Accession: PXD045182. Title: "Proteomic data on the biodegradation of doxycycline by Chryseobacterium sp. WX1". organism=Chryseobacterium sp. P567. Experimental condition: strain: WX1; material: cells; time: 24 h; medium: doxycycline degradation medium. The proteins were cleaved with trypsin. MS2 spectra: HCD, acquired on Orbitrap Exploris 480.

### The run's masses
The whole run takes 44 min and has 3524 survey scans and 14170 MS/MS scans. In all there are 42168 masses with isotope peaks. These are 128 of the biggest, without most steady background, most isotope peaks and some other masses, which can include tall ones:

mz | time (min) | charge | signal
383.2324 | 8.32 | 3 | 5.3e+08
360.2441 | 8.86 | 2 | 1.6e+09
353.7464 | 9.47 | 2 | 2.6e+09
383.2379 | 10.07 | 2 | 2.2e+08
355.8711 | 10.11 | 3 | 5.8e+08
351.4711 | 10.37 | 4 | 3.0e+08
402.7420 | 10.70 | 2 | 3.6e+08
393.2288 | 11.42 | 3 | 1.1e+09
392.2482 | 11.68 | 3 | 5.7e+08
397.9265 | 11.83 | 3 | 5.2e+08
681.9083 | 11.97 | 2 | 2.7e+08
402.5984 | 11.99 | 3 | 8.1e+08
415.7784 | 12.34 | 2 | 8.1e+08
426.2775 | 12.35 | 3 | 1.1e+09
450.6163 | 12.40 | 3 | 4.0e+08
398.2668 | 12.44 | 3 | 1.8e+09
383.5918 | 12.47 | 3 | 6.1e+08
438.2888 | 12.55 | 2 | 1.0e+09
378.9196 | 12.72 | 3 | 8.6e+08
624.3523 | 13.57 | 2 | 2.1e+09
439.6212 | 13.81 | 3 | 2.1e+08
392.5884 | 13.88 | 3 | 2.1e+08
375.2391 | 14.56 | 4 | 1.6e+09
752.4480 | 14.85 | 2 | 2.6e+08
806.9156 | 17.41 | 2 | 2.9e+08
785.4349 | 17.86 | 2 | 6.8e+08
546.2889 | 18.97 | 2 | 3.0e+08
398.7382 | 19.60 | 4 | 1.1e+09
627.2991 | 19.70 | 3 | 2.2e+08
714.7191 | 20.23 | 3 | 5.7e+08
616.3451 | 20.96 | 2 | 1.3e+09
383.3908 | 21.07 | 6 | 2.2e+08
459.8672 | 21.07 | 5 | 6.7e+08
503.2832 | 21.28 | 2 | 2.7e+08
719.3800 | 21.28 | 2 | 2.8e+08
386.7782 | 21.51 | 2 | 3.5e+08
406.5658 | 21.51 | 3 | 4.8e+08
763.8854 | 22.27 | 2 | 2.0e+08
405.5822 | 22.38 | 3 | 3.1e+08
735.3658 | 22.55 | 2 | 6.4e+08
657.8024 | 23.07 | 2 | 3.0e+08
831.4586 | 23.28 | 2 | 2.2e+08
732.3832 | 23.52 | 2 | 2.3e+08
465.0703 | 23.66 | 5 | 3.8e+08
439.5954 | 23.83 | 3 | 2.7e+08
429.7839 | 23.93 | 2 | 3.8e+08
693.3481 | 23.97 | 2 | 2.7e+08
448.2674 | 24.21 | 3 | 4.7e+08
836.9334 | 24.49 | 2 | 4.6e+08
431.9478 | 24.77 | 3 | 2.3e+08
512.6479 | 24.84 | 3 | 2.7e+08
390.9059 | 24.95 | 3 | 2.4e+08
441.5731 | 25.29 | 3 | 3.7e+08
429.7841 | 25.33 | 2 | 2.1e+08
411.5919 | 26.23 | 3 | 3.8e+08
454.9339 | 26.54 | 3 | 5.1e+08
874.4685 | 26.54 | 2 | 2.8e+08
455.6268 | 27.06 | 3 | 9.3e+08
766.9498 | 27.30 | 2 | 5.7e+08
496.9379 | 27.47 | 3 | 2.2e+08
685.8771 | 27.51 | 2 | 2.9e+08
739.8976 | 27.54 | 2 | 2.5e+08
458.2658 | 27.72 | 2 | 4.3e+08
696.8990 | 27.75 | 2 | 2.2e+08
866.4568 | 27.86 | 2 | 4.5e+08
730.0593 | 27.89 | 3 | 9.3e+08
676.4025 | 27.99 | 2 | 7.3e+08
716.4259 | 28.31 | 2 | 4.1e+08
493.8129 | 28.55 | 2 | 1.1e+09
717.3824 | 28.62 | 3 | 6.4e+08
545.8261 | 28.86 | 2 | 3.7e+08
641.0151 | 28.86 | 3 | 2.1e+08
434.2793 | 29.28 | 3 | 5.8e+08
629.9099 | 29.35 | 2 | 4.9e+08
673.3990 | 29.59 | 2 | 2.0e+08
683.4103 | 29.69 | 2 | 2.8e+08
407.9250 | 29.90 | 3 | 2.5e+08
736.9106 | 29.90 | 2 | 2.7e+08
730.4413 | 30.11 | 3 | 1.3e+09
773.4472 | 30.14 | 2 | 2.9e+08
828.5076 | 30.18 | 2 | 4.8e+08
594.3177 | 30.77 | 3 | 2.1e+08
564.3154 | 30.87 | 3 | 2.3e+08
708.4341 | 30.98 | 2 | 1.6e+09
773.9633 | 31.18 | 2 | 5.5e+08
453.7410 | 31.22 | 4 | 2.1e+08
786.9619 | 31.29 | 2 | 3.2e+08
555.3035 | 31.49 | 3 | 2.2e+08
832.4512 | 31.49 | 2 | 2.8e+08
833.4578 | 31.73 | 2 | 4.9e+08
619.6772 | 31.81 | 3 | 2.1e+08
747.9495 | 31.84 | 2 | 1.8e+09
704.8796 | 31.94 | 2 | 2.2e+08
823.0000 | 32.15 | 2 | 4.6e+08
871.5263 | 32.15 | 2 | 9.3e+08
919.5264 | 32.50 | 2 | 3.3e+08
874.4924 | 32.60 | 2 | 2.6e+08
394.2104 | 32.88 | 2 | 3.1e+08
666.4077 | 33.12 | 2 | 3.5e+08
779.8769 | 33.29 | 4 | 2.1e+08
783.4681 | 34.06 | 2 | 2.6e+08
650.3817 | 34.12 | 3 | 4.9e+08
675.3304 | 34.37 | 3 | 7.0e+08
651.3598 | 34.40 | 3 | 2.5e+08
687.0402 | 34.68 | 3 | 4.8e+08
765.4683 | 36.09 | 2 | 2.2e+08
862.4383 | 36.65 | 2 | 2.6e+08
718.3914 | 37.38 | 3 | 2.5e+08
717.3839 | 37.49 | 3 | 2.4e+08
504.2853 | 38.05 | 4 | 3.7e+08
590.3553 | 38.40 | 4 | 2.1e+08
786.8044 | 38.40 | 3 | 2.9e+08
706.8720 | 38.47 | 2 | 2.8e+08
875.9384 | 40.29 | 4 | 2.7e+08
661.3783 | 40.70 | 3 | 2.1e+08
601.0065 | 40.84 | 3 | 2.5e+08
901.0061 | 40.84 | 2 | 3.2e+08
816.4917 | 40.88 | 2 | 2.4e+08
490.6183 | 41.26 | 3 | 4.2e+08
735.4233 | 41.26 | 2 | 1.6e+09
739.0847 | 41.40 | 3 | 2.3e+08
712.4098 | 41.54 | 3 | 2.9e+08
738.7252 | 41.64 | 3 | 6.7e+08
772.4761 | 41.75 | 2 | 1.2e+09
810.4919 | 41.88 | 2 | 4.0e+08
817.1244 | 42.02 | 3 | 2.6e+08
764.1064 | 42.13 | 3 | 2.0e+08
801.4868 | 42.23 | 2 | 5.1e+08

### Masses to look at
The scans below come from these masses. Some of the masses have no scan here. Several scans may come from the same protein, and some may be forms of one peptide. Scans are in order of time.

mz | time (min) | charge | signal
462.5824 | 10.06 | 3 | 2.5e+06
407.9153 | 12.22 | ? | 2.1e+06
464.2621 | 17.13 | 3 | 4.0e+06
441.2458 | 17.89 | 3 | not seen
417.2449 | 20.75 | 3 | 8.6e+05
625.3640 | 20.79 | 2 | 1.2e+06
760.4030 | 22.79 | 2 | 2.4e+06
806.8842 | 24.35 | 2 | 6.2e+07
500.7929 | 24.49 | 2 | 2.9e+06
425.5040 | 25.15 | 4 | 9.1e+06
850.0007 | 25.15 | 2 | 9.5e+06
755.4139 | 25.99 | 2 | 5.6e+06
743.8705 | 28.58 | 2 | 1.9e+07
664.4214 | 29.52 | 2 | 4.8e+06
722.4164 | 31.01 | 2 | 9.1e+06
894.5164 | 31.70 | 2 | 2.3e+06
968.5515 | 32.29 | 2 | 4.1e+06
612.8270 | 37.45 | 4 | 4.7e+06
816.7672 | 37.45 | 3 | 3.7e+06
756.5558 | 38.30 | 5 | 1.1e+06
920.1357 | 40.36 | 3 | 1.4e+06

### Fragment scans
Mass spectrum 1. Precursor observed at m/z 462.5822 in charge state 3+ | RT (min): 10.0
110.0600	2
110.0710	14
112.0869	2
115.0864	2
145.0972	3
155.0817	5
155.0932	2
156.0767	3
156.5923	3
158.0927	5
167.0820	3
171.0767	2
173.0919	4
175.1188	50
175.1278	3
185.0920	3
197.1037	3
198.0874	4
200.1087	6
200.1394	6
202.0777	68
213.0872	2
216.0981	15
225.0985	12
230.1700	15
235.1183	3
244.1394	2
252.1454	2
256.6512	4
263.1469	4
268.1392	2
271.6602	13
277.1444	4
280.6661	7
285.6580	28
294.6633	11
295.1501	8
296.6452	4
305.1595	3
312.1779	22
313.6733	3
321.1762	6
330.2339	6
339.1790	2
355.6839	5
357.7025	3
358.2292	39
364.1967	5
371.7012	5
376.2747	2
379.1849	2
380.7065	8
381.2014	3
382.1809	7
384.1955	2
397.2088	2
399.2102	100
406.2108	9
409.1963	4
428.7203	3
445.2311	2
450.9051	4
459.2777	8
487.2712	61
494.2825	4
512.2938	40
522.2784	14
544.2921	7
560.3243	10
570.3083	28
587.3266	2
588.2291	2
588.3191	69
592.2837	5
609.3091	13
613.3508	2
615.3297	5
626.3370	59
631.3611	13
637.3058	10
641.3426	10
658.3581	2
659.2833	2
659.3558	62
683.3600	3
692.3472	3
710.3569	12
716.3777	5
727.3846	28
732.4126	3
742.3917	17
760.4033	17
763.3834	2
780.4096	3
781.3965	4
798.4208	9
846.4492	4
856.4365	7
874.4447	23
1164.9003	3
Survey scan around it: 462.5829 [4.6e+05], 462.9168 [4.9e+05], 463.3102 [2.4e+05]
Proposed peptide: (+229.16)-QETATNISHR
ID confidence: 0.99
Source protein: Acyl-ACP desaturase (EG352_01820, A0A1Z3W039, Chryseobacterium indologenes)
Assigned peaks: imm H at 110.0710, imm R-17 at 112.0869, internal TA-28 at 145.0972, internal TA-18 at 155.0817, y2^2 at 156.5923, y1-17 at 158.0927, internal TA at 173.0919, y1 at 175.1188, internal SH-28 at 197.1037, internal TN-18 at 198.0874, y3^2 at 200.1087, internal TN at 216.0981, internal SH at 225.0985, intact tag at 230.1700, y4^2 at 256.6512, y2-17 at 295.1501, y5-17^2 at 305.1595, y2 at 312.1779, y5^2 at 313.6733, a1 at 330.2339, y6-17^2 at 355.6839, b1 at 358.2292, y6^2 at 364.1967, y3-18 at 381.2014, y3-17 at 382.1809, y3 at 399.2102, a2 at 459.2777, b2 at 487.2712, y4-18 at 494.2825, y4 at 512.2938, a3 at 560.3243, b3-18 at 570.3083, b3 at 588.3191, y5-17 at 609.3091, y5 at 626.3370, a4 at 631.3611, b4-18 at 641.3426, b4 at 659.3558, y6-17 at 710.3569, y6 at 727.3846, a5 at 732.4126, b5-18 at 742.3917, b5 at 760.4033, y7-18 at 780.4096, y7-17 at 781.3965, y7 at 798.4208, a6 at 846.4492, b6-18 at 856.4365, b6 at 874.4447

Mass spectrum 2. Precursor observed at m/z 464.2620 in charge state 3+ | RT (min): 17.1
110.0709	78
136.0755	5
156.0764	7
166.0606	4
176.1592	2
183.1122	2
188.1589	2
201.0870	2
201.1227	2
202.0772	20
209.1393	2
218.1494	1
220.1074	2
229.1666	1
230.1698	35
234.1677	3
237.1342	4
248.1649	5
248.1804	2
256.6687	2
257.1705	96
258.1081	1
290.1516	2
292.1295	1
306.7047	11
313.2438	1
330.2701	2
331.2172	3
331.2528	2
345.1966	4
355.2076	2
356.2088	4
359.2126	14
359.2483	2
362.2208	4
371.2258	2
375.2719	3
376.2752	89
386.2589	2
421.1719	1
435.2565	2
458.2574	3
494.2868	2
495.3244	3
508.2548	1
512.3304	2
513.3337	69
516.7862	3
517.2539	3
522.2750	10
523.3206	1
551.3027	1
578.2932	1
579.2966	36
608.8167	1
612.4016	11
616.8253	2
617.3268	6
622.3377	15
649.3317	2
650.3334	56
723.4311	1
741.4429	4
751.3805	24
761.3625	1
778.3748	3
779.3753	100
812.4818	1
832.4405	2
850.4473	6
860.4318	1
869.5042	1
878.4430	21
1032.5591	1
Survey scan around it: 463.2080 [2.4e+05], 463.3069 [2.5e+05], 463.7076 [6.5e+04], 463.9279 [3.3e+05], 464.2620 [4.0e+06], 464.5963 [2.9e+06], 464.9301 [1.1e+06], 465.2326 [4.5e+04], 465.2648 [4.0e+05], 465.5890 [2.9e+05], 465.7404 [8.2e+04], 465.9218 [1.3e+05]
Proposed peptide: (+229.16)-EYGAEVHK(+229.16)
ID confidence: 0.99
Source protein: NAD(P)/FAD-dependent oxidoreductase (QX233_17150, A0AAJ1R8I7, Chryseobacterium gambrini)
Assigned peaks: imm H at 110.0709, imm Y at 136.0755, internal AE at 201.0870, internal VH-28 at 209.1393, intact tag at 230.1698, internal VH at 237.1342, y2^2 at 257.1705, internal GAE at 258.1081, internal YGA at 292.1295, y3^2 at 306.7047, a1 at 331.2172, b1 at 359.2126, y1-17 at 359.2483, y4-18^2 at 362.2208, y4^2 at 371.2258, y1 at 376.2752, internal YGAE at 421.1719, y6^2 at 435.2565, precursor-18^3 at 458.2574, y2-18 at 495.3244, b7^2 at 508.2548, y2 at 513.3337, y7^2 at 516.7862, b2 at 522.2750, a3 at 551.3027, b3 at 579.2966, y3 at 612.4016, a4 at 622.3377, b4 at 650.3334, y4-18 at 723.4311, y4 at 741.4429, a5 at 751.3805, b5-18 at 761.3625, b5 at 779.3753, y5 at 812.4818, a6 at 850.4473, b6-18 at 860.4318, y6 at 869.5042, b6 at 878.4430, y7 at 1032.5591

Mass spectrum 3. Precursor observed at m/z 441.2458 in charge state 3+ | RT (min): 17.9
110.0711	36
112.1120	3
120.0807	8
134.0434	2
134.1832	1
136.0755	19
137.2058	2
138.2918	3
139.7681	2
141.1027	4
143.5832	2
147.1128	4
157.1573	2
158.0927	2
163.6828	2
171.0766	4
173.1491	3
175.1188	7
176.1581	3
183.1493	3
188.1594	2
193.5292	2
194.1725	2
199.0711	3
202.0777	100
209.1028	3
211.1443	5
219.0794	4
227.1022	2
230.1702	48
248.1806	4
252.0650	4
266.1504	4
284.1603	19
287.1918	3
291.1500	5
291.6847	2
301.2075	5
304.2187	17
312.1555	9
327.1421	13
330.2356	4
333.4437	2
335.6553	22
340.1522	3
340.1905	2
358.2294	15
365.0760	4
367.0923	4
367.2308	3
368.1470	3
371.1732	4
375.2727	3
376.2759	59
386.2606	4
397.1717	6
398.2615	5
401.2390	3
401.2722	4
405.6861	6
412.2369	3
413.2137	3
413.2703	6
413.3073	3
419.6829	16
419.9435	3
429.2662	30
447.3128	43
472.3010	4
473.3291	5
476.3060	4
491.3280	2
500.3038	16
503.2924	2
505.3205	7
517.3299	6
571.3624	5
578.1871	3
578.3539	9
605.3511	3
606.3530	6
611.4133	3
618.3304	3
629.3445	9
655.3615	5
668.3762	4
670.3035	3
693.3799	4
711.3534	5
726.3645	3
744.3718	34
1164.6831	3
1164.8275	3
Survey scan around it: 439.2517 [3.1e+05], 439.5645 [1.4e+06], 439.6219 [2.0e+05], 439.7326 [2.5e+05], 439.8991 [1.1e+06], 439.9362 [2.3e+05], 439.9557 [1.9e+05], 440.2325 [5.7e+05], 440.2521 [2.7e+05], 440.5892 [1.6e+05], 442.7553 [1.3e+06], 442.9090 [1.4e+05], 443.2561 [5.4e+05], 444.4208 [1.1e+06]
Proposed peptide: no reliable match

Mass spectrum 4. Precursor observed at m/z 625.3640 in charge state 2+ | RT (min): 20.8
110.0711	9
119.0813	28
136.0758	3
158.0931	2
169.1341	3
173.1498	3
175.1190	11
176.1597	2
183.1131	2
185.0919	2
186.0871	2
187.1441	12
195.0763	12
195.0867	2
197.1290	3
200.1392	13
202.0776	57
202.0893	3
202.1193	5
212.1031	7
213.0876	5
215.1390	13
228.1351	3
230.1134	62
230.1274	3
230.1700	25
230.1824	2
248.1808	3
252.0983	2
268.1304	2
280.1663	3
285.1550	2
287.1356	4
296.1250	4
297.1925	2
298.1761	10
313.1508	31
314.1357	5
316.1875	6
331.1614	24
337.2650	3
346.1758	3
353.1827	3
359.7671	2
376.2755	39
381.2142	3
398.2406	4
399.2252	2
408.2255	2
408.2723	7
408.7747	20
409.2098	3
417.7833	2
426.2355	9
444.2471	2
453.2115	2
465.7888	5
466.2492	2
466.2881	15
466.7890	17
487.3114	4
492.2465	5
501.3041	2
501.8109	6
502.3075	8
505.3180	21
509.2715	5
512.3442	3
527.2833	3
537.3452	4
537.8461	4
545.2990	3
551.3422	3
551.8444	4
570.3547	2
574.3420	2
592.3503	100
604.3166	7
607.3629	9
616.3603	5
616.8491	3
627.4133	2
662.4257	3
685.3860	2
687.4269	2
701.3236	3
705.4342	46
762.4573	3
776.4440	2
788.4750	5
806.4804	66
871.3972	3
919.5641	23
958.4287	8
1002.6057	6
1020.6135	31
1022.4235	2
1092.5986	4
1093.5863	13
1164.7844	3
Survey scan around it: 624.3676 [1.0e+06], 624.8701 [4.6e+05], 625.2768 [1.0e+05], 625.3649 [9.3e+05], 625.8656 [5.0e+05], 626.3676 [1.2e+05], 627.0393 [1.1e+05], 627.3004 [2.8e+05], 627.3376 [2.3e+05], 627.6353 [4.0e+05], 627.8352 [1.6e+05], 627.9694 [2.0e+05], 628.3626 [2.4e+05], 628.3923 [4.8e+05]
Proposed peptide: TQTLTISEK(+229.16)
ID confidence: 0.99
Source protein: RNA-binding protein (EU348_15795, A0A411DQC3, Chryseobacterium indologenes)
Assigned peaks: internal TL-28 at 187.1441, internal TL-18 at 197.1290, a2 at 202.1193, b2-18 at 212.1031, b2-17 at 213.0876, internal TL at 215.1390, b2 at 230.1134, intact tag at 230.1700, internal TLT-18 at 298.1761, b3-18 at 313.1508, b3-17 at 314.1357, internal TLT at 316.1875, b3 at 331.1614, y1 at 376.2755, b4-18 at 426.2355, b4 at 444.2471, y2-18 at 487.3114, y2 at 505.3180, b5-18 at 527.2833, y3-18 at 574.3420, y3 at 592.3503, precursor-18^2 at 616.3603, precursor-17^2 at 616.8491, y4-18 at 687.4269, y4 at 705.4342, y5-18 at 788.4750, y5 at 806.4804, y6 at 919.5641, y7-18 at 1002.6057, y7 at 1020.6135

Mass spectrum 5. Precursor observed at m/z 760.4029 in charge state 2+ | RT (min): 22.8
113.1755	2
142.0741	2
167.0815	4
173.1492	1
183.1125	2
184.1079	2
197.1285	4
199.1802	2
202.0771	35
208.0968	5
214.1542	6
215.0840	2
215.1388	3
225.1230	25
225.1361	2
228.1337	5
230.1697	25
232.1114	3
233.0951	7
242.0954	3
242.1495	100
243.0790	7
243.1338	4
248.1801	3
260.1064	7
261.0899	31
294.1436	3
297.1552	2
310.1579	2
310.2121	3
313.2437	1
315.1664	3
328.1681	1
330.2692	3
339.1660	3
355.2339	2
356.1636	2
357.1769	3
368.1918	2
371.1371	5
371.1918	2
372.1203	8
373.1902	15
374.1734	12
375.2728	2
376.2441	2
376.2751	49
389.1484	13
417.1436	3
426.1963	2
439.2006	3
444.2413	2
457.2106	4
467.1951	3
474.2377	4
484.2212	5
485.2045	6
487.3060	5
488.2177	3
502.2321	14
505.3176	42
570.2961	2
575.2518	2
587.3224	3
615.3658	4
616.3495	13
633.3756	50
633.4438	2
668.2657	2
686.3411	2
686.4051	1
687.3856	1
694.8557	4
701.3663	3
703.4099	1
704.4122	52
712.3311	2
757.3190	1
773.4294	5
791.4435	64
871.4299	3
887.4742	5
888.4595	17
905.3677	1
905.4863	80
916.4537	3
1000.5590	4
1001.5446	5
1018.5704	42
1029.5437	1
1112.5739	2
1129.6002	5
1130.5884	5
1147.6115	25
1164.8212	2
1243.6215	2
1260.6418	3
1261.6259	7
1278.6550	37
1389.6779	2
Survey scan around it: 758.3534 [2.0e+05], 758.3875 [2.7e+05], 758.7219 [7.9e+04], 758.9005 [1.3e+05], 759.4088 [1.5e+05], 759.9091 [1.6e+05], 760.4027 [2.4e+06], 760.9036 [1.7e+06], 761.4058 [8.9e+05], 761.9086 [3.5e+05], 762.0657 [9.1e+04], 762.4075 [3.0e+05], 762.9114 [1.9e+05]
Proposed peptide: LQMELNSAQEK(+229.16)
ID confidence: 0.99
Source protein: ATP-dependent Clp protease ATP-binding subunit (EU348_18980, A0A411DS13, Chryseobacterium indologenes)
Assigned peaks: a2 at 214.1542, internal EL-28 at 215.1388, b2-17 at 225.1230, internal LN at 228.1337, intact tag at 230.1697, internal QM-28 at 232.1114, internal ME-28 at 233.0951, b2 at 242.1495, internal ME-18 at 243.0790, internal EL at 243.1338, internal QM at 260.1064, internal ME at 261.0899, internal LNS-18 at 297.1552, internal LNS at 315.1664, internal ELN-18 at 339.1660, b3-17 at 356.1636, internal ELN at 357.1769, internal QME-18 at 371.1371, b3 at 373.1902, internal MEL at 374.1734, y1 at 376.2751, internal QME at 389.1484, y6-18^2 at 444.2413, a4 at 474.2377, b4-18 at 484.2212, b4-17 at 485.2045, y2-18 at 487.3060, internal MELN at 488.2177, b4 at 502.2321, y2 at 505.3176, y3-18 at 615.3658, y3-17 at 616.3495, y3 at 633.3756, y4-18 at 686.4051, y4-17 at 687.3856, y10-18^2 at 694.8557, y4 at 704.4122, b6-17 at 712.3311, y5-18 at 773.4294, y5 at 791.4435, y6-18 at 887.4742, y6-17 at 888.4595, y6 at 905.4863, y7-18 at 1000.5590, y7-17 at 1001.5446, y7 at 1018.5704, y8-18 at 1129.6002, y8-17 at 1130.5884, y8 at 1147.6115, y9-18 at 1260.6418, y9-17 at 1261.6259, y9 at 1278.6550, y10-17 at 1389.6779

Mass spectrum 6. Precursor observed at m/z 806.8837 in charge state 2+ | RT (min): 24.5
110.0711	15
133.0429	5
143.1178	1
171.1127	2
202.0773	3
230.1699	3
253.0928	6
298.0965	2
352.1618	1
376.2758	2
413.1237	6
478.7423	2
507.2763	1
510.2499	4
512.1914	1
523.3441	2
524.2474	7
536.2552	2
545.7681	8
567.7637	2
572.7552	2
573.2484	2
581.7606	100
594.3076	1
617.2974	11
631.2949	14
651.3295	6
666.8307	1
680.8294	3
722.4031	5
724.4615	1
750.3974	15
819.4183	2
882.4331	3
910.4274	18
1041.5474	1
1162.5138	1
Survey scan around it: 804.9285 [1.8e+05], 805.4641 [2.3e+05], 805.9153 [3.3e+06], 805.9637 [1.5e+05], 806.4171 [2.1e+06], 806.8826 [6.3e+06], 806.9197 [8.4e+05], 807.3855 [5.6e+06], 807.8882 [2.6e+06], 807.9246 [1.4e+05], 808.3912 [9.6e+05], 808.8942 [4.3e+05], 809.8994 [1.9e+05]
Proposed peptide: (+229.16)-YNSGVC(+57.02)HDVVAY
ID confidence: 0.99
Source protein: Urea amidohydrolase (EU348_07965, A0A411DL59, Chryseobacterium indologenes)
Assigned peaks: imm H at 110.0711, imm C(cam) at 133.0429, internal VA-28 at 143.1178, internal VA at 171.1127, intact tag at 230.1699, internal HD at 253.0928, internal C(+57.02)H at 298.0965, internal HDV at 352.1618, internal C(+57.02)HD at 413.1237, b2 at 507.2763, internal VC(+57.02)HD at 512.1914, b7^2 at 524.2474, b8-18^2 at 572.7552, b8-17^2 at 573.2484, b8^2 at 581.7606, b3 at 594.3076, b9^2 at 631.2949, b4 at 651.3295, b10^2 at 680.8294, a5 at 722.4031, b5 at 750.3974, a6 at 882.4331, b6 at 910.4274, b8 at 1162.5138

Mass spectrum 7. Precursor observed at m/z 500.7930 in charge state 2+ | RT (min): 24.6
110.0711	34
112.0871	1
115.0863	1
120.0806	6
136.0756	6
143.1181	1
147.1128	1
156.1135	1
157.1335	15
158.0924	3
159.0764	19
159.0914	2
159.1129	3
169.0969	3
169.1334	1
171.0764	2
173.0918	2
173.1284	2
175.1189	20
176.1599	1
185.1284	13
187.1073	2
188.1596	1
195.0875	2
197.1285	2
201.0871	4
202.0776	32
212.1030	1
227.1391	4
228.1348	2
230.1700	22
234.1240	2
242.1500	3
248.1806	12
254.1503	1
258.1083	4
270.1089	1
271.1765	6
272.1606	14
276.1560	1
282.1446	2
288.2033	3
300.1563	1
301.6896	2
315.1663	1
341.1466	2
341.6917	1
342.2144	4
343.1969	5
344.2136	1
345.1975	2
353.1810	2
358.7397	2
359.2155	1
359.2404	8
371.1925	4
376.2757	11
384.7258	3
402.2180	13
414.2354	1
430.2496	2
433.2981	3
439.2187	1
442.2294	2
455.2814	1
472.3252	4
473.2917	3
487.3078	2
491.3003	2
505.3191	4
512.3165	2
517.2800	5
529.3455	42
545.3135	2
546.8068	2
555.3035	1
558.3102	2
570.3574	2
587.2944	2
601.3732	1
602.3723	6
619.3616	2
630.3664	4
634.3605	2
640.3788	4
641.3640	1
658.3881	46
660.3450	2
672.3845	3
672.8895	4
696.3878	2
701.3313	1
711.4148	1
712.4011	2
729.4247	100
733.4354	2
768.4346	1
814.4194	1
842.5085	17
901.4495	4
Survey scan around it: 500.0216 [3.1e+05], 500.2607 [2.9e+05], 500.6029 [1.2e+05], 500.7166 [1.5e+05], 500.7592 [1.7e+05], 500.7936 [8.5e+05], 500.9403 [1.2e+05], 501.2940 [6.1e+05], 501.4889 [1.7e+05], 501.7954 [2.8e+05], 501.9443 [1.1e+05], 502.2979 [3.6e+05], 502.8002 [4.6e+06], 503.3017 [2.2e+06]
Proposed peptide: SAIAEGLALR
ID confidence: 0.99
Source protein: ATP-dependent Clp protease ATP-binding subunit (EU348_18980, A0A411DS13, Chryseobacterium indologenes)
Assigned peaks: imm R-17 at 112.0871, internal AI-28 at 157.1335, y1-17 at 158.0924, b2 at 159.0764, internal AE-28 at 173.0918, y1 at 175.1189, internal AI at 185.1284, internal AE at 201.0871, internal GLA at 242.1500, b3-18 at 254.1503, internal AEG at 258.1083, y2-17 at 271.1765, b3 at 272.1606, internal EGL-18 at 282.1446, y2 at 288.2033, internal EGL at 300.1563, y3-17 at 342.2144, b4 at 343.1969, y3 at 359.2404, internal IAEG at 371.1925, y4 at 472.3252, y5-17 at 512.3165, y5 at 529.3455, y6-18 at 640.3788, y6-17 at 641.3640, y6 at 658.3881, y7-18 at 711.4148, y7-17 at 712.4011, y7 at 729.4247, y8 at 842.5085

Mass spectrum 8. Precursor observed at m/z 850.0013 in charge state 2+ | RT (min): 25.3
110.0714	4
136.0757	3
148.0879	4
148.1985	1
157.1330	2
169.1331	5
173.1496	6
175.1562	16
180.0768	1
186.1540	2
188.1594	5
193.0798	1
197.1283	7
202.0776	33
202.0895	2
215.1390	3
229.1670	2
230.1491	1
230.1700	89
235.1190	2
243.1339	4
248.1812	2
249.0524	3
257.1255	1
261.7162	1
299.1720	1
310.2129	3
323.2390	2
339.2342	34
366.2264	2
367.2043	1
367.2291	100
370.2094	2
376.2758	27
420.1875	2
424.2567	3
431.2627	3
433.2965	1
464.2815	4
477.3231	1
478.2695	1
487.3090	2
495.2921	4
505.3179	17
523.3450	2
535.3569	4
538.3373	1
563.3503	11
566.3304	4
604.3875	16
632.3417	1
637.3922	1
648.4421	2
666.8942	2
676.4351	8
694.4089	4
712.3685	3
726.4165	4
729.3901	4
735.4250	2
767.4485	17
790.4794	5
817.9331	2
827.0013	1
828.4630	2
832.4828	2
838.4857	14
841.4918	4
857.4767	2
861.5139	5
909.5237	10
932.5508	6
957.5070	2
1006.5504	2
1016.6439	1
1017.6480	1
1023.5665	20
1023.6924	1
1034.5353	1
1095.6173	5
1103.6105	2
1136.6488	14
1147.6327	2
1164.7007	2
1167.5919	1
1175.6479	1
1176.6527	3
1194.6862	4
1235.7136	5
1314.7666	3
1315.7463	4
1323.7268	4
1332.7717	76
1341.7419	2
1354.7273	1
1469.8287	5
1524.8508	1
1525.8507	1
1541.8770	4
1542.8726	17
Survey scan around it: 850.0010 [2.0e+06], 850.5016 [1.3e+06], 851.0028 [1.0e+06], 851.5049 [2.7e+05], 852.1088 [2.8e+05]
Proposed peptide: (+229.16)-HPVINAAYVEK(+229.16)
ID confidence: 0.99
Source protein: Cupin (EU348_09015, A0A411DLV4, Chryseobacterium indologenes)
Assigned peaks: imm H at 110.0714, imm Y at 136.0757, internal PV-28 at 169.1331, internal PV at 197.1283, intact tag at 230.1700, internal NAA at 257.1255, internal INA at 299.1720, internal PVI at 310.2129, a1 at 339.2342, b1 at 367.2291, internal INAA at 370.2094, y1 at 376.2758, internal NAAY at 420.1875, internal PVIN at 424.2567, b6^2 at 431.2627, b2 at 464.2815, y2-18 at 487.3090, internal PVINA at 495.2921, y2 at 505.3179, a3 at 535.3569, b3 at 563.3503, internal PVINAA at 566.3304, y3 at 604.3875, a4 at 648.4421, y10^2 at 666.8942, b4 at 676.4351, y4 at 767.4485, b5 at 790.4794, y5 at 838.4857, precursor-17^2 at 841.4918, b6 at 861.5139, y6 at 909.5237, b7 at 932.5508, y7 at 1023.5665, b8 at 1095.6173, y8 at 1136.6488, b9 at 1194.6862, y9 at 1235.7136, y10-18 at 1314.7666, y10-17 at 1315.7463, b10 at 1323.7268, y10 at 1332.7717

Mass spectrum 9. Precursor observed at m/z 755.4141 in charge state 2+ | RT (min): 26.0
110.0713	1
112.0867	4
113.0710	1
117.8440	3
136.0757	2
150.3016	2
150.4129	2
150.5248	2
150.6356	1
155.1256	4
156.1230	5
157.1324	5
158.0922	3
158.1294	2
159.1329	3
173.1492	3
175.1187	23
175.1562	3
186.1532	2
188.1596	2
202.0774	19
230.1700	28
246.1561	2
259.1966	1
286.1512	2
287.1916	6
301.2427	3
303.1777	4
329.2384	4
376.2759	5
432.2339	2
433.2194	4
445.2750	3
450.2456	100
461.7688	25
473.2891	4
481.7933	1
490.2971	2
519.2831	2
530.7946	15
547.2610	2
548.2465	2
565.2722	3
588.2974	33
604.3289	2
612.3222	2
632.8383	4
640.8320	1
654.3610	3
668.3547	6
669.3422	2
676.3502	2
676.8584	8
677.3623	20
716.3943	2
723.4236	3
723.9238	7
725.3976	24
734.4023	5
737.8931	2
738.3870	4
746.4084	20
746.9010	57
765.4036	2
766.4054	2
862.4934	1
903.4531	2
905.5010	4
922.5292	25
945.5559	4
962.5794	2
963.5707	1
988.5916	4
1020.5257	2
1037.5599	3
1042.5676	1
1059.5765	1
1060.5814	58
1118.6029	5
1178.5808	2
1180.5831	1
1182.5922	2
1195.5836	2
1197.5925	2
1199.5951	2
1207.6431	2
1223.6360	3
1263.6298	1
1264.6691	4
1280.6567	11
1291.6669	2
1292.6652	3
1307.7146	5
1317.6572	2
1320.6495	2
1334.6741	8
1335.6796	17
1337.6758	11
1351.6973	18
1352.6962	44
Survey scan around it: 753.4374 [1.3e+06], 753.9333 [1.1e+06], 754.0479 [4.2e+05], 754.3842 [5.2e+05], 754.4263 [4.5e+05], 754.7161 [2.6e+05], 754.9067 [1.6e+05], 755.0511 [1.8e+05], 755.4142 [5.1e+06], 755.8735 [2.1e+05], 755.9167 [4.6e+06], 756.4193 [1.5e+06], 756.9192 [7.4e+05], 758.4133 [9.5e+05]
Proposed peptide: (+229.16)-GWDK(+229.16)DFGAR
ID confidence: 0.99
Source protein: ATP-dependent Clp protease ATP-binding subunit (EU348_18980, A0A411DS13, Chryseobacterium indologenes)
Assigned peaks: imm R-17 at 112.0867, y1-17 at 158.0922, y1 at 175.1187, intact tag at 230.1700, y2 at 246.1561, a1 at 259.1966, y3-17 at 286.1512, b1 at 287.1916, y3 at 303.1777, y4-18 at 432.2339, y4-17 at 433.2194, a2 at 445.2750, y4 at 450.2456, y6^2 at 461.7688, internal DK(+229.16) at 473.2891, y7^2 at 519.2831, b5^2 at 530.7946, y5-18 at 547.2610, y5-17 at 548.2465, y5 at 565.2722, b3 at 588.2974, b6^2 at 604.3289, y8^2 at 612.3222, b7^2 at 632.8383, b8^2 at 668.3547, precursor-18^2 at 746.4084, precursor-17^2 at 746.9010, y6-17 at 905.5010, y6 at 922.5292, b4 at 945.5559, y7-17 at 1020.5257, y7 at 1037.5599, b5-18 at 1042.5676, b5 at 1060.5814, b6 at 1207.6431, y8 at 1223.6360, b7 at 1264.6691

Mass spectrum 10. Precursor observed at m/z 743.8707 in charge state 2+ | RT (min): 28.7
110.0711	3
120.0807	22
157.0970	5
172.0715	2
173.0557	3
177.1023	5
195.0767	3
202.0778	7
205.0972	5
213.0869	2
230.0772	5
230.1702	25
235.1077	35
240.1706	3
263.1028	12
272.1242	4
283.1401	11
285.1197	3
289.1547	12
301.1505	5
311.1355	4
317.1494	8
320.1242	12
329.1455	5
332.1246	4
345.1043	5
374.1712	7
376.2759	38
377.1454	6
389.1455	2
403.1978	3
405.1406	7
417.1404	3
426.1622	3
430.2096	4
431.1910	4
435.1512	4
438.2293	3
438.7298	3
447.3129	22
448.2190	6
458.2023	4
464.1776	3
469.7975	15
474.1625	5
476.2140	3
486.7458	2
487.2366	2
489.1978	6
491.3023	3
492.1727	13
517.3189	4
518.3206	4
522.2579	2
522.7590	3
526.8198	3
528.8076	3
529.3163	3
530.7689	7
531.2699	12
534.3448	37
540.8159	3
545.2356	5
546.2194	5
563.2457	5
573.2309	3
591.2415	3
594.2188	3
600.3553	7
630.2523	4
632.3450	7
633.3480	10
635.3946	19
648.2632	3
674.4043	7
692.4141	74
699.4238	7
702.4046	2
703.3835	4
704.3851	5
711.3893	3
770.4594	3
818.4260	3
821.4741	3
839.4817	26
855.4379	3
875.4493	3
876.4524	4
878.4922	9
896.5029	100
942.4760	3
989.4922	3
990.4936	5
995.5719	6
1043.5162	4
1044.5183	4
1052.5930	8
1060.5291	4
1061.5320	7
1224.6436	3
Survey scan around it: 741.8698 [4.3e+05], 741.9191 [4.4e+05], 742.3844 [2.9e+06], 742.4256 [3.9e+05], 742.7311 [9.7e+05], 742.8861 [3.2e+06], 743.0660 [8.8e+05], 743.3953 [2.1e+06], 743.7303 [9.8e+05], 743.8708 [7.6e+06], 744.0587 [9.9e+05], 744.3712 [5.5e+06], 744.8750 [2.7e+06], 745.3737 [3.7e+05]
Proposed peptide: DFGDGVGFGTSAK(+229.16)
ID confidence: 0.99
Source protein: ATP-dependent Clp protease ATP-binding subunit (EU348_18980, A0A411DS13, Chryseobacterium indologenes)
Assigned peaks: imm F at 120.0807, internal GV at 157.0970, internal GD at 173.0557, internal FG-28 at 177.1023, internal FG at 205.0972, internal GDG at 230.0772, intact tag at 230.1702, a2 at 235.1077, b2 at 263.1028, internal DGV at 272.1242, b3 at 320.1242, internal GDGV at 329.1455, y1 at 376.2759, internal FGDG at 377.1454, b4-18 at 417.1404, b4 at 435.1512, y2 at 447.3129, a5 at 464.1776, b5-18 at 474.1625, b5 at 492.1727, y3-17 at 517.3189, y3 at 534.3448, a6 at 563.2457, b6-18 at 573.2309, b6 at 591.2415, b7-18 at 630.2523, y4 at 635.3946, b7 at 648.2632, y5-18 at 674.4043, y5 at 692.4141, y6-18 at 821.4741, y6 at 839.4817, y7-18 at 878.4922, y7 at 896.5029, y8 at 995.5719, y9 at 1052.5930, y11 at 1224.6436

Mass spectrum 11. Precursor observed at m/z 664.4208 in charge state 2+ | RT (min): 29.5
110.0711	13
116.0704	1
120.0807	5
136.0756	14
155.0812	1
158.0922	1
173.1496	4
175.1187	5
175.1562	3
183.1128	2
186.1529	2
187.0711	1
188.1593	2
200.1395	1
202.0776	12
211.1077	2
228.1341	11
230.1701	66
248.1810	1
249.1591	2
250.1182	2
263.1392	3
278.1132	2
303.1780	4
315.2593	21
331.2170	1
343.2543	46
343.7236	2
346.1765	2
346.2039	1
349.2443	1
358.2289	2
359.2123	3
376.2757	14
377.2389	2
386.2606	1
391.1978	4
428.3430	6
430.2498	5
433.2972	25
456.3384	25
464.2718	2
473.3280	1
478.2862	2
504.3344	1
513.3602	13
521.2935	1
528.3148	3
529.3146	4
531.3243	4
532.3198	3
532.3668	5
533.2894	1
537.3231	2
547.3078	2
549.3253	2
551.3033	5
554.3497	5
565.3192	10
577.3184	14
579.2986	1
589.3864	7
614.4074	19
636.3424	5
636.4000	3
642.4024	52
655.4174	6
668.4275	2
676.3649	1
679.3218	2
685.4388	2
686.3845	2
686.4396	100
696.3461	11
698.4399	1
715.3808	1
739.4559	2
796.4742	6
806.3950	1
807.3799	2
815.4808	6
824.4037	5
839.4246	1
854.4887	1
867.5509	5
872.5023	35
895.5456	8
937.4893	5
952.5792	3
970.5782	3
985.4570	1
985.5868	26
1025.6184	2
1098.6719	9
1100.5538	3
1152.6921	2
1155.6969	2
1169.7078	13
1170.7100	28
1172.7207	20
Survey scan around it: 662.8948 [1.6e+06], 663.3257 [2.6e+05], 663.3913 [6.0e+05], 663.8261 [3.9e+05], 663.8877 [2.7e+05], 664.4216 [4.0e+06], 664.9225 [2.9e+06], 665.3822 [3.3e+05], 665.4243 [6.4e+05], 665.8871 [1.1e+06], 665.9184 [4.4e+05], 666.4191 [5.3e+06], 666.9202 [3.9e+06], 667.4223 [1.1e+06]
Proposed peptide: (+229.16)-LIGEPGVGK(+229.16)
ID confidence: 0.50
Other candidates: (+229.16)-IIGEPGVGK(+229.16), 0.50
These differ only by I and L, which have the same mass.
Source protein: ATP-dependent Clp protease ATP-binding subunit (EU348_18980, A0A411DS13, Chryseobacterium indologenes)
Assigned peaks (top candidate): internal PG at 155.0812, internal GE at 187.0711, intact tag at 230.1701, a1 at 315.2593, b1 at 343.2543, y5^2 at 343.7236, y1 at 376.2757, a2 at 428.3430, y2 at 433.2972, b2 at 456.3384, b3 at 513.3602, y3 at 532.3668, y4 at 589.3864, a4 at 614.4074, b4 at 642.4024, precursor-18^2 at 655.4174, y5 at 686.4396, b5 at 739.4559, b6 at 796.4742, y6 at 815.4808, y7-18 at 854.4887, a7 at 867.5509, y7 at 872.5023, b7 at 895.5456, y8 at 985.5868

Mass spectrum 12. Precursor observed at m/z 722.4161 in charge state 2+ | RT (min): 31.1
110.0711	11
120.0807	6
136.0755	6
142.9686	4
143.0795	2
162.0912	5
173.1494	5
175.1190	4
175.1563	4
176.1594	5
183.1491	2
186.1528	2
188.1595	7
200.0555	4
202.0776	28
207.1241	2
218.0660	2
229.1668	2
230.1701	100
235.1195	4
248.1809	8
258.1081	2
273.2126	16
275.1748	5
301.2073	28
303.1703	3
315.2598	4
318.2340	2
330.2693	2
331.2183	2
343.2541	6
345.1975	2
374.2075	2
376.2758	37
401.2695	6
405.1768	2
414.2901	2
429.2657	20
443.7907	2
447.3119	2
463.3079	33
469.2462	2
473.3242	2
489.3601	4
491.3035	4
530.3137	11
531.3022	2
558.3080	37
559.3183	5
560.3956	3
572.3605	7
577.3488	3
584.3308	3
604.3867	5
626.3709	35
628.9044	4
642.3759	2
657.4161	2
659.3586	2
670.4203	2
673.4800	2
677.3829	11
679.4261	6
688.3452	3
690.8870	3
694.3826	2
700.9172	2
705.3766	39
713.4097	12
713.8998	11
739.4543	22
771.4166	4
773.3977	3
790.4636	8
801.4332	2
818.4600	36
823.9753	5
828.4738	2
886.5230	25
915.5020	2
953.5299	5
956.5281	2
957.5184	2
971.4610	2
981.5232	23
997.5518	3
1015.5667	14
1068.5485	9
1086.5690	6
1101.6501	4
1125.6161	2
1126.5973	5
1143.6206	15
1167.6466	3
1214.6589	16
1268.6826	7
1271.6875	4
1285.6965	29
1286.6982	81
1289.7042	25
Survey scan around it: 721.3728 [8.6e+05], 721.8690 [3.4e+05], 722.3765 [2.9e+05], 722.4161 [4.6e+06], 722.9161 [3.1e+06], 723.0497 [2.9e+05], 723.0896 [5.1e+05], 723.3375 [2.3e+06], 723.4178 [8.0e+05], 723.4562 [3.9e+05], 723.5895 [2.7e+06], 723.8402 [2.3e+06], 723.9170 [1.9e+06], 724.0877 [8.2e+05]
Proposed peptide: (+229.16)-AQEFLYSK(+229.16)
ID confidence: 0.90
Other candidates: (+229.16)-AQEFIYSK(+229.16), 0.10
These differ only by I and L, which have the same mass.
Source protein: Carboxypeptidase-like regulatory domain-containing protein (EU348_16000, A0A411DQE6, Chryseobacterium indologenes)
Assigned peaks (top candidate): imm F at 120.0807, imm Y at 136.0755, intact tag at 230.1701, internal QE at 258.1081, a1 at 273.2126, b1 at 301.2073, y1 at 376.2758, a2 at 401.2695, internal QEF at 405.1768, b2 at 429.2657, y2 at 463.3079, a3 at 530.3137, b3 at 558.3080, y3 at 626.3709, a4 at 677.3829, b4-17 at 688.3452, b4 at 705.3766, precursor-18^2 at 713.4097, precursor-17^2 at 713.8998, y4 at 739.4543, a5 at 790.4636, b5-17 at 801.4332, b5 at 818.4600, y5 at 886.5230, a6 at 953.5299, b6 at 981.5232, y6-18 at 997.5518, y6 at 1015.5667, b7 at 1068.5485, y7-18 at 1125.6161, y7-17 at 1126.5973, y7 at 1143.6206

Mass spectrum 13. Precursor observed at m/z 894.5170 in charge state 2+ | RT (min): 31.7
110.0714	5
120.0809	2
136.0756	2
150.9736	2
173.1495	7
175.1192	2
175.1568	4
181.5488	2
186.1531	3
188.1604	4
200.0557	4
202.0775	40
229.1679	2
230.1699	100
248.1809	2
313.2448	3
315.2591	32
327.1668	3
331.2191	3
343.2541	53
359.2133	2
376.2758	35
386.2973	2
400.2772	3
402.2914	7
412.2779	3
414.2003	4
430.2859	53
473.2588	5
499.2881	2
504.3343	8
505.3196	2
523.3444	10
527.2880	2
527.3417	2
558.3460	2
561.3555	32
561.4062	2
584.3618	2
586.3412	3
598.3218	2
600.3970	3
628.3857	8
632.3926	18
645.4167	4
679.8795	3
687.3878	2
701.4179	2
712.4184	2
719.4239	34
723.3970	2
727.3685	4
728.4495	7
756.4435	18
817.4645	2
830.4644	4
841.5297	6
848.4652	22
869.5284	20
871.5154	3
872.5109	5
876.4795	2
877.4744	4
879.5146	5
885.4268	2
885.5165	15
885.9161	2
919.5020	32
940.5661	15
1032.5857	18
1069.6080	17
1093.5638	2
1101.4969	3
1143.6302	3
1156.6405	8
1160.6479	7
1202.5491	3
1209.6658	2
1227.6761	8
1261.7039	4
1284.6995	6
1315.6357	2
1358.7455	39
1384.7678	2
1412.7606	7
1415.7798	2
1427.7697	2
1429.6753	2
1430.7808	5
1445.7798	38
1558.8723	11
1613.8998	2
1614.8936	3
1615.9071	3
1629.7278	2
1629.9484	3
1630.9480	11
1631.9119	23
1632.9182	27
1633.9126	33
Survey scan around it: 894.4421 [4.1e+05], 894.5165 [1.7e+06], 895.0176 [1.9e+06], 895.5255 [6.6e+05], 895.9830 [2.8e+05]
Proposed peptide: (+229.16)-ISPTQLAESAGQK(+229.16)
ID confidence: 0.99
Source protein: Urea amidohydrolase (EU348_07965, A0A411DL59, Chryseobacterium indologenes)
Assigned peaks: intact tag at 230.1699, a1 at 315.2591, internal PTQ at 327.1668, b1 at 343.2541, y1 at 376.2758, a2 at 402.2914, b2-18 at 412.2779, internal SPTQ at 414.2003, b2 at 430.2859, y2 at 504.3343, b3 at 527.3417, y3 at 561.3555, b4 at 628.3857, y4 at 632.3926, y11^2 at 679.8795, y5-18 at 701.4179, y5 at 719.4239, y12^2 at 723.3970, a5 at 728.4495, b5 at 756.4435, y6-18 at 830.4644, a6 at 841.5297, y6 at 848.4652, b6 at 869.5284, precursor-18^2 at 885.5165, y7 at 919.5020, b7 at 940.5661, y8 at 1032.5857, b8 at 1069.6080, y9-17 at 1143.6302, b9 at 1156.6405, y9 at 1160.6479, b10-18 at 1209.6658, b10 at 1227.6761, y10 at 1261.7039, b11 at 1284.6995, y11 at 1358.7455, a12 at 1384.7678, b12 at 1412.7606, y12-18 at 1427.7697, y12 at 1445.7798

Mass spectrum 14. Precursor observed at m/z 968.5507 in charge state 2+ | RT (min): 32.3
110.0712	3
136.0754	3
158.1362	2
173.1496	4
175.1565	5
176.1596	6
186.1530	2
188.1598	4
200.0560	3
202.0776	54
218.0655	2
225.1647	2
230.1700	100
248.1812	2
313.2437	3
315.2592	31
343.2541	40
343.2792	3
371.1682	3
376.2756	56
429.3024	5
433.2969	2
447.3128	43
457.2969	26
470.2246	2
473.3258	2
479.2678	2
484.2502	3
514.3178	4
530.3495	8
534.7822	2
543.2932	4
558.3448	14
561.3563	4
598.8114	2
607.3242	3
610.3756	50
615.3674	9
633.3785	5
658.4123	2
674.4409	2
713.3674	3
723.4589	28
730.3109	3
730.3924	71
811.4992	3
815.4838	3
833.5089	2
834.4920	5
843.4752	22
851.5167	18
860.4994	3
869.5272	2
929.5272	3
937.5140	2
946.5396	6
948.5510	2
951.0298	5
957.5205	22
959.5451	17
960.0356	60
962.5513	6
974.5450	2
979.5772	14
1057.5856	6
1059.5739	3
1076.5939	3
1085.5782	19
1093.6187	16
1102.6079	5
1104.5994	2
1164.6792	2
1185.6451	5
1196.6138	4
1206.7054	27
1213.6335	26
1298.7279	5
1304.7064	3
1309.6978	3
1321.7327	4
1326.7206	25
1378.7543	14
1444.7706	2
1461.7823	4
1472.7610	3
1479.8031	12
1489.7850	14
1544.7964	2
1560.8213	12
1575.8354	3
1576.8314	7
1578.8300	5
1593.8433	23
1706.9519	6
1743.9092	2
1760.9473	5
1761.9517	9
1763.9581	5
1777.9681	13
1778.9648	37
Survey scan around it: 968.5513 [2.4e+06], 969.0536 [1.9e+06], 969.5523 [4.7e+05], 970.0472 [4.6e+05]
Proposed peptide: (+229.16)-INTGDLNQQLYAK(+229.16)
ID confidence: 0.99
Source protein: Translocation/assembly module TamB (EU348_15215, A0A411DQ54, Chryseobacterium indologenes)
Assigned peaks: imm Y at 136.0754, intact tag at 230.1700, a1 at 315.2592, b1 at 343.2541, internal NQQ at 371.1682, y1 at 376.2756, a2 at 429.3024, y2 at 447.3128, b2 at 457.2969, internal LNQQ at 484.2502, a3 at 530.3495, b3 at 558.3448, y3 at 610.3756, b4 at 615.3674, b5-17 at 713.3674, y4 at 723.4589, b5 at 730.3924, a6 at 815.4838, y5-17 at 834.4920, b6 at 843.4752, y5 at 851.5167, a7 at 929.5272, b7 at 957.5205, precursor-18^2 at 959.5451, precursor-17^2 at 960.0356, y6-17 at 962.5513, y6 at 979.5772, a8 at 1057.5856, y7-17 at 1076.5939, b8 at 1085.5782, y7 at 1093.6187, a9 at 1185.6451, b9-17 at 1196.6138, y8 at 1206.7054, b9 at 1213.6335, a10 at 1298.7279, y9-17 at 1304.7064, b10-17 at 1309.6978, y9 at 1321.7327, b10 at 1326.7206, y10 at 1378.7543, y11-18 at 1461.7823, b11-17 at 1472.7610, y11 at 1479.8031, b11 at 1489.7850, b12 at 1560.8213, y12-18 at 1575.8354, y12 at 1593.8433

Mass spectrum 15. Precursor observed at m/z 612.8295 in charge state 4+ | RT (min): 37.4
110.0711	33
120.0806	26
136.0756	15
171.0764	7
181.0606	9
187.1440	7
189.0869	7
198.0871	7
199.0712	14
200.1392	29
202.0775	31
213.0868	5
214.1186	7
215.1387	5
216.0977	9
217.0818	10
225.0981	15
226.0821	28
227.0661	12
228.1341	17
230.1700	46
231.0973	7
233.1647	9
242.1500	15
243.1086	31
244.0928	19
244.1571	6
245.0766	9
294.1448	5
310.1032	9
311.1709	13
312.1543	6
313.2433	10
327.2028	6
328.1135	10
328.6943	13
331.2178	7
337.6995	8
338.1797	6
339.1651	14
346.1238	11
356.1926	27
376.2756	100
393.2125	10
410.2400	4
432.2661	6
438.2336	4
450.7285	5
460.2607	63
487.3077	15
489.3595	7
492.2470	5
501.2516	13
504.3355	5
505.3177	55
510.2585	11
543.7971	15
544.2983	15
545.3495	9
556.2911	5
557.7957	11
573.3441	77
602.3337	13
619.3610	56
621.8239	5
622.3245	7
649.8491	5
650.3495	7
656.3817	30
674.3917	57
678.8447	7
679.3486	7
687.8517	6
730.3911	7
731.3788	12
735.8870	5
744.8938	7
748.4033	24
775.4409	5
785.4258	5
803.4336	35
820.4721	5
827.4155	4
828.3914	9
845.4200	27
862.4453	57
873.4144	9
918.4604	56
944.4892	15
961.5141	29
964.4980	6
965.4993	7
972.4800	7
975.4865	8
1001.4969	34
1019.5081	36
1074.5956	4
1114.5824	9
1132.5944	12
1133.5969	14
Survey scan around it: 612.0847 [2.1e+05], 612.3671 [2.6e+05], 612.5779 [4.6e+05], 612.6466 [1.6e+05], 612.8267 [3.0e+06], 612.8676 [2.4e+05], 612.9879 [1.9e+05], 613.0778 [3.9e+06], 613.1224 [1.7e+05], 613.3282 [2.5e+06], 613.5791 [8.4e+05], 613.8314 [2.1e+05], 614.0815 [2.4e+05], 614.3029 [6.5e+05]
Proposed peptide: (+229.16)-TELTEDTLQNIVNENEK(+229.16)
ID confidence: 0.99
Source protein: Thioredoxin (EU348_21305, A0A411DT56, Chryseobacterium indologenes)
Assigned peaks: internal LT-28 at 187.1440, internal DT-28 at 189.0869, internal DT-18 at 199.0712, internal NI-28 at 200.1392, internal TE-18 at 213.0868, internal VN at 214.1186, internal LT at 215.1387, internal NE-28 at 216.0977, internal DT at 217.0818, internal NE-18 at 226.0821, internal ED-18 at 227.0661, internal NI at 228.1341, intact tag at 230.1700, internal TE at 231.0973, internal LQ at 242.1500, internal QN at 243.1086, internal NE at 244.0928, y2-18^2 at 244.1571, internal ED at 245.0766, internal NIV at 327.2028, internal TED-18 at 328.1135, b1 at 331.2178, internal TED at 346.1238, internal LQN at 356.1926, y1 at 376.2756, a2 at 432.2661, b2 at 460.2607, y2-18 at 487.3077, y2 at 505.3177, a3 at 545.3495, b3 at 573.3441, y3-17 at 602.3337, y3 at 619.3610, y9-18^2 at 649.8491, y9-18^2 13C at 650.3495, b4-18 at 656.3817, b4 at 674.3917, y4-18 at 730.3911, y4-17 at 731.3788, y4 at 748.4033, a5 at 775.4409, b5-18 at 785.4258, b5 at 803.4336, y5-17 at 845.4200, y5 at 862.4453, b6 at 918.4604, y6-17 at 944.4892, y6 at 961.5141, b7-18 at 1001.4969, b7 at 1019.5081, y7 at 1074.5956, b8-18 at 1114.5824, b8 at 1132.5944, b8 13C at 1133.5969

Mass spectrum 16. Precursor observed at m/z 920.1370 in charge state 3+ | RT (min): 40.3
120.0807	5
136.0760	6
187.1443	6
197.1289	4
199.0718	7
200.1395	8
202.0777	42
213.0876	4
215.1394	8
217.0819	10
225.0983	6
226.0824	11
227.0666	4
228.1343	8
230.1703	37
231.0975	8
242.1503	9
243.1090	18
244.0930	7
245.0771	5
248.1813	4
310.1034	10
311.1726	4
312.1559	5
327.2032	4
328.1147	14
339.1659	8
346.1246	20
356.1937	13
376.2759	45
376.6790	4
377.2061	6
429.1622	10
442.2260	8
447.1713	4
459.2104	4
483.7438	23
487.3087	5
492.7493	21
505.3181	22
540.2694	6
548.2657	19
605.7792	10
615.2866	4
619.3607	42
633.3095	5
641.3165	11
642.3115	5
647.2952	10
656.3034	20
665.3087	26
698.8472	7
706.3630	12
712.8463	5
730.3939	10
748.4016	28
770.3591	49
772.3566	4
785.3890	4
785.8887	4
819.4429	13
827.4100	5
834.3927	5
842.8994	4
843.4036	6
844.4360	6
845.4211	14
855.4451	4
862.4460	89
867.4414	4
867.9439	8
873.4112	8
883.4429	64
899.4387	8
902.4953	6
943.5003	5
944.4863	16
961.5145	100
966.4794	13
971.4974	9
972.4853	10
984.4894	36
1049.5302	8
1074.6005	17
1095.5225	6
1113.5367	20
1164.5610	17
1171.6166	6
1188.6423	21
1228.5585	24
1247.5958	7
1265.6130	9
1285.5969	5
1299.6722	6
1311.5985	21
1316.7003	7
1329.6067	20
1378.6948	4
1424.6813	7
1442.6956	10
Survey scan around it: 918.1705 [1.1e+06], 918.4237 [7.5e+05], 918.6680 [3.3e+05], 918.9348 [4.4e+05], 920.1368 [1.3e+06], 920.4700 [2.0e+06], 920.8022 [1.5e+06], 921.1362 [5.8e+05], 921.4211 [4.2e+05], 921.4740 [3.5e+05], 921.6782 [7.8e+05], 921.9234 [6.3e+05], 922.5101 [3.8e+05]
Against scan 15, this peptide measures about 310.10 Da heavier. Recurring here: that scan's y1, y2, y3, y4, y5, y6 and y7. Shifted by that mass: scan 15's b1 to 641.3165 (b3 here), b2 to 770.3591 (b4 here), b3 to 883.4429 (b5 here), b4 to 984.4894 (b6 here), b5 to 1113.5367 (b7 here).
Proposed peptide: (+229.16)-M(+15.99)YTELTEDTLQNIVNENEK(+229.16)
ID confidence: 0.99
Source protein: Thioredoxin (EU348_21305, A0A411DT56, Chryseobacterium indologenes)
Assigned peaks: imm Y at 136.0760, internal LT-28 at 187.1443, internal LT-18 at 197.1289, internal DT-18 at 199.0718, internal NI-28 at 200.1395, internal TE-18 at 213.0876, internal LT at 215.1394, internal DT at 217.0819, internal NE-18 at 226.0824, internal ED-18 at 227.0666, internal NI at 228.1343, intact tag at 230.1703, internal TE at 231.0975, internal LQ at 242.1503, internal QN at 243.1090, internal NE at 244.0930, internal ED at 245.0771, internal NIV at 327.2032, internal TED-18 at 328.1147, internal TED at 346.1246, internal LQN at 356.1937, y1 at 376.2759, b1 at 377.2061, internal TEDT at 447.1713, internal LTED at 459.2104, y2-18 at 487.3087, y2 at 505.3181, b2 at 540.2694, y3 at 619.3607, b3 at 641.3165, b4-64 at 706.3630, y4-18 at 730.3939, y4 at 748.4016, b4 at 770.3591, b5-64 at 819.4429, y5-18 at 844.4360, y5-17 at 845.4211, a5 at 855.4451, y5 at 862.4460, b5 at 883.4429, y6-18 at 943.5003, y6-17 at 944.4863, y6 at 961.5145, b6-18 at 966.4794, b6 at 984.4894, b7-64 at 1049.5302, y7 at 1074.6005, b7-18 at 1095.5225, b7 at 1113.5367, b8-64 at 1164.5610, y8-17 at 1171.6166, y8 at 1188.6423, b8 at 1228.5585, b9-64 at 1265.6130, y9-17 at 1299.6722, b9-18 at 1311.5985, y9 at 1316.7003, b9 at 1329.6067, b10-64 at 1378.6948, b10-18 at 1424.6813, b10 at 1442.6956

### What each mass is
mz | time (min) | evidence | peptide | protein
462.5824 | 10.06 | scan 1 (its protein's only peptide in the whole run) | (+229.16)-QETATNISHR | Acyl-ACP desaturase (A0A1Z3W039) (rests on one peptide)
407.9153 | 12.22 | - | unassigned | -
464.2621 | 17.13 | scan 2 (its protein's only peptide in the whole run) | (+229.16)-EYGAEVHK(+229.16) | NAD(P)/FAD-dependent oxidoreductase (A0AAJ1R8I7) (rests on one peptide)
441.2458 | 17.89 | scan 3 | unassigned | -
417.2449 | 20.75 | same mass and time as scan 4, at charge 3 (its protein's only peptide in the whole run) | TQTLTISEK(+229.16) | RNA-binding protein (A0A411DQC3) (rests on one peptide)
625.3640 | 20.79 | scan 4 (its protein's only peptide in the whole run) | TQTLTISEK(+229.16) | RNA-binding protein (A0A411DQC3) (rests on one peptide)
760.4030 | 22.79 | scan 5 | LQMELNSAQEK(+229.16) | ATP-dependent Clp protease ATP-binding subunit (A0A411DS13)
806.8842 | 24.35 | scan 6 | (+229.16)-YNSGVC(+57.02)HDVVAY | Urea amidohydrolase (A0A411DL59)
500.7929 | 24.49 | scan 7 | SAIAEGLALR | ATP-dependent Clp protease ATP-binding subunit (A0A411DS13)
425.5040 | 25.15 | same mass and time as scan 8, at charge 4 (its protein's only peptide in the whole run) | (+229.16)-HPVINAAYVEK(+229.16) | Cupin (A0A411DLV4) (rests on one peptide)
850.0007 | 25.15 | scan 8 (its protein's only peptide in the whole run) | (+229.16)-HPVINAAYVEK(+229.16) | Cupin (A0A411DLV4) (rests on one peptide)
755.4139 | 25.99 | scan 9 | (+229.16)-GWDK(+229.16)DFGAR | ATP-dependent Clp protease ATP-binding subunit (A0A411DS13)
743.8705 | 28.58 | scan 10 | DFGDGVGFGTSAK(+229.16) | ATP-dependent Clp protease ATP-binding subunit (A0A411DS13)
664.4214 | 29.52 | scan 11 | (+229.16)-LIGEPGVGK(+229.16) (I or L uncertain) | ATP-dependent Clp protease ATP-binding subunit (A0A411DS13)
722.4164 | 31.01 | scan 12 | (+229.16)-AQEFLYSK(+229.16) | Carboxypeptidase-like regulatory domain-containing protein (A0A411DQE6)
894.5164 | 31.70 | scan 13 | (+229.16)-ISPTQLAESAGQK(+229.16) | Urea amidohydrolase (A0A411DL59)
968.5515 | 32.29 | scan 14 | (+229.16)-INTGDLNQQLYAK(+229.16) | Translocation/assembly module TamB (A0A411DQ54)
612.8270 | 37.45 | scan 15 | (+229.16)-TELTEDTLQNIVNENEK(+229.16) | Thioredoxin (A0A411DT56)
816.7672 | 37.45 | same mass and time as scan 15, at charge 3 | (+229.16)-TELTEDTLQNIVNENEK(+229.16) | Thioredoxin (A0A411DT56)
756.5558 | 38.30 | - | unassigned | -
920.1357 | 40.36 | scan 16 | (+229.16)-M(+15.99)YTELTEDTLQNIVNENEK(+229.16) | Thioredoxin (A0A411DT56)

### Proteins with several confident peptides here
- Scans 5, 7, 9, 10 and 11: 5 peptides of ATP-dependent Clp protease ATP-binding subunit (EU348_18980, A0A411DS13, Chryseobacterium indologenes). These scans cover residues 228-246, 471-481, 689-701 and 779-787 of its 844 residues.
- Scans 6 and 13: 2 peptides of Urea amidohydrolase (EU348_07965, A0A411DL59, Chryseobacterium indologenes). These scans cover residues 36-47 and 56-68 of its 161 residues.
- Scans 15 and 16: 2 peptides of Thioredoxin (EU348_21305, A0A411DT56, Chryseobacterium indologenes). These scans cover residues 1-19 of its 102 residues.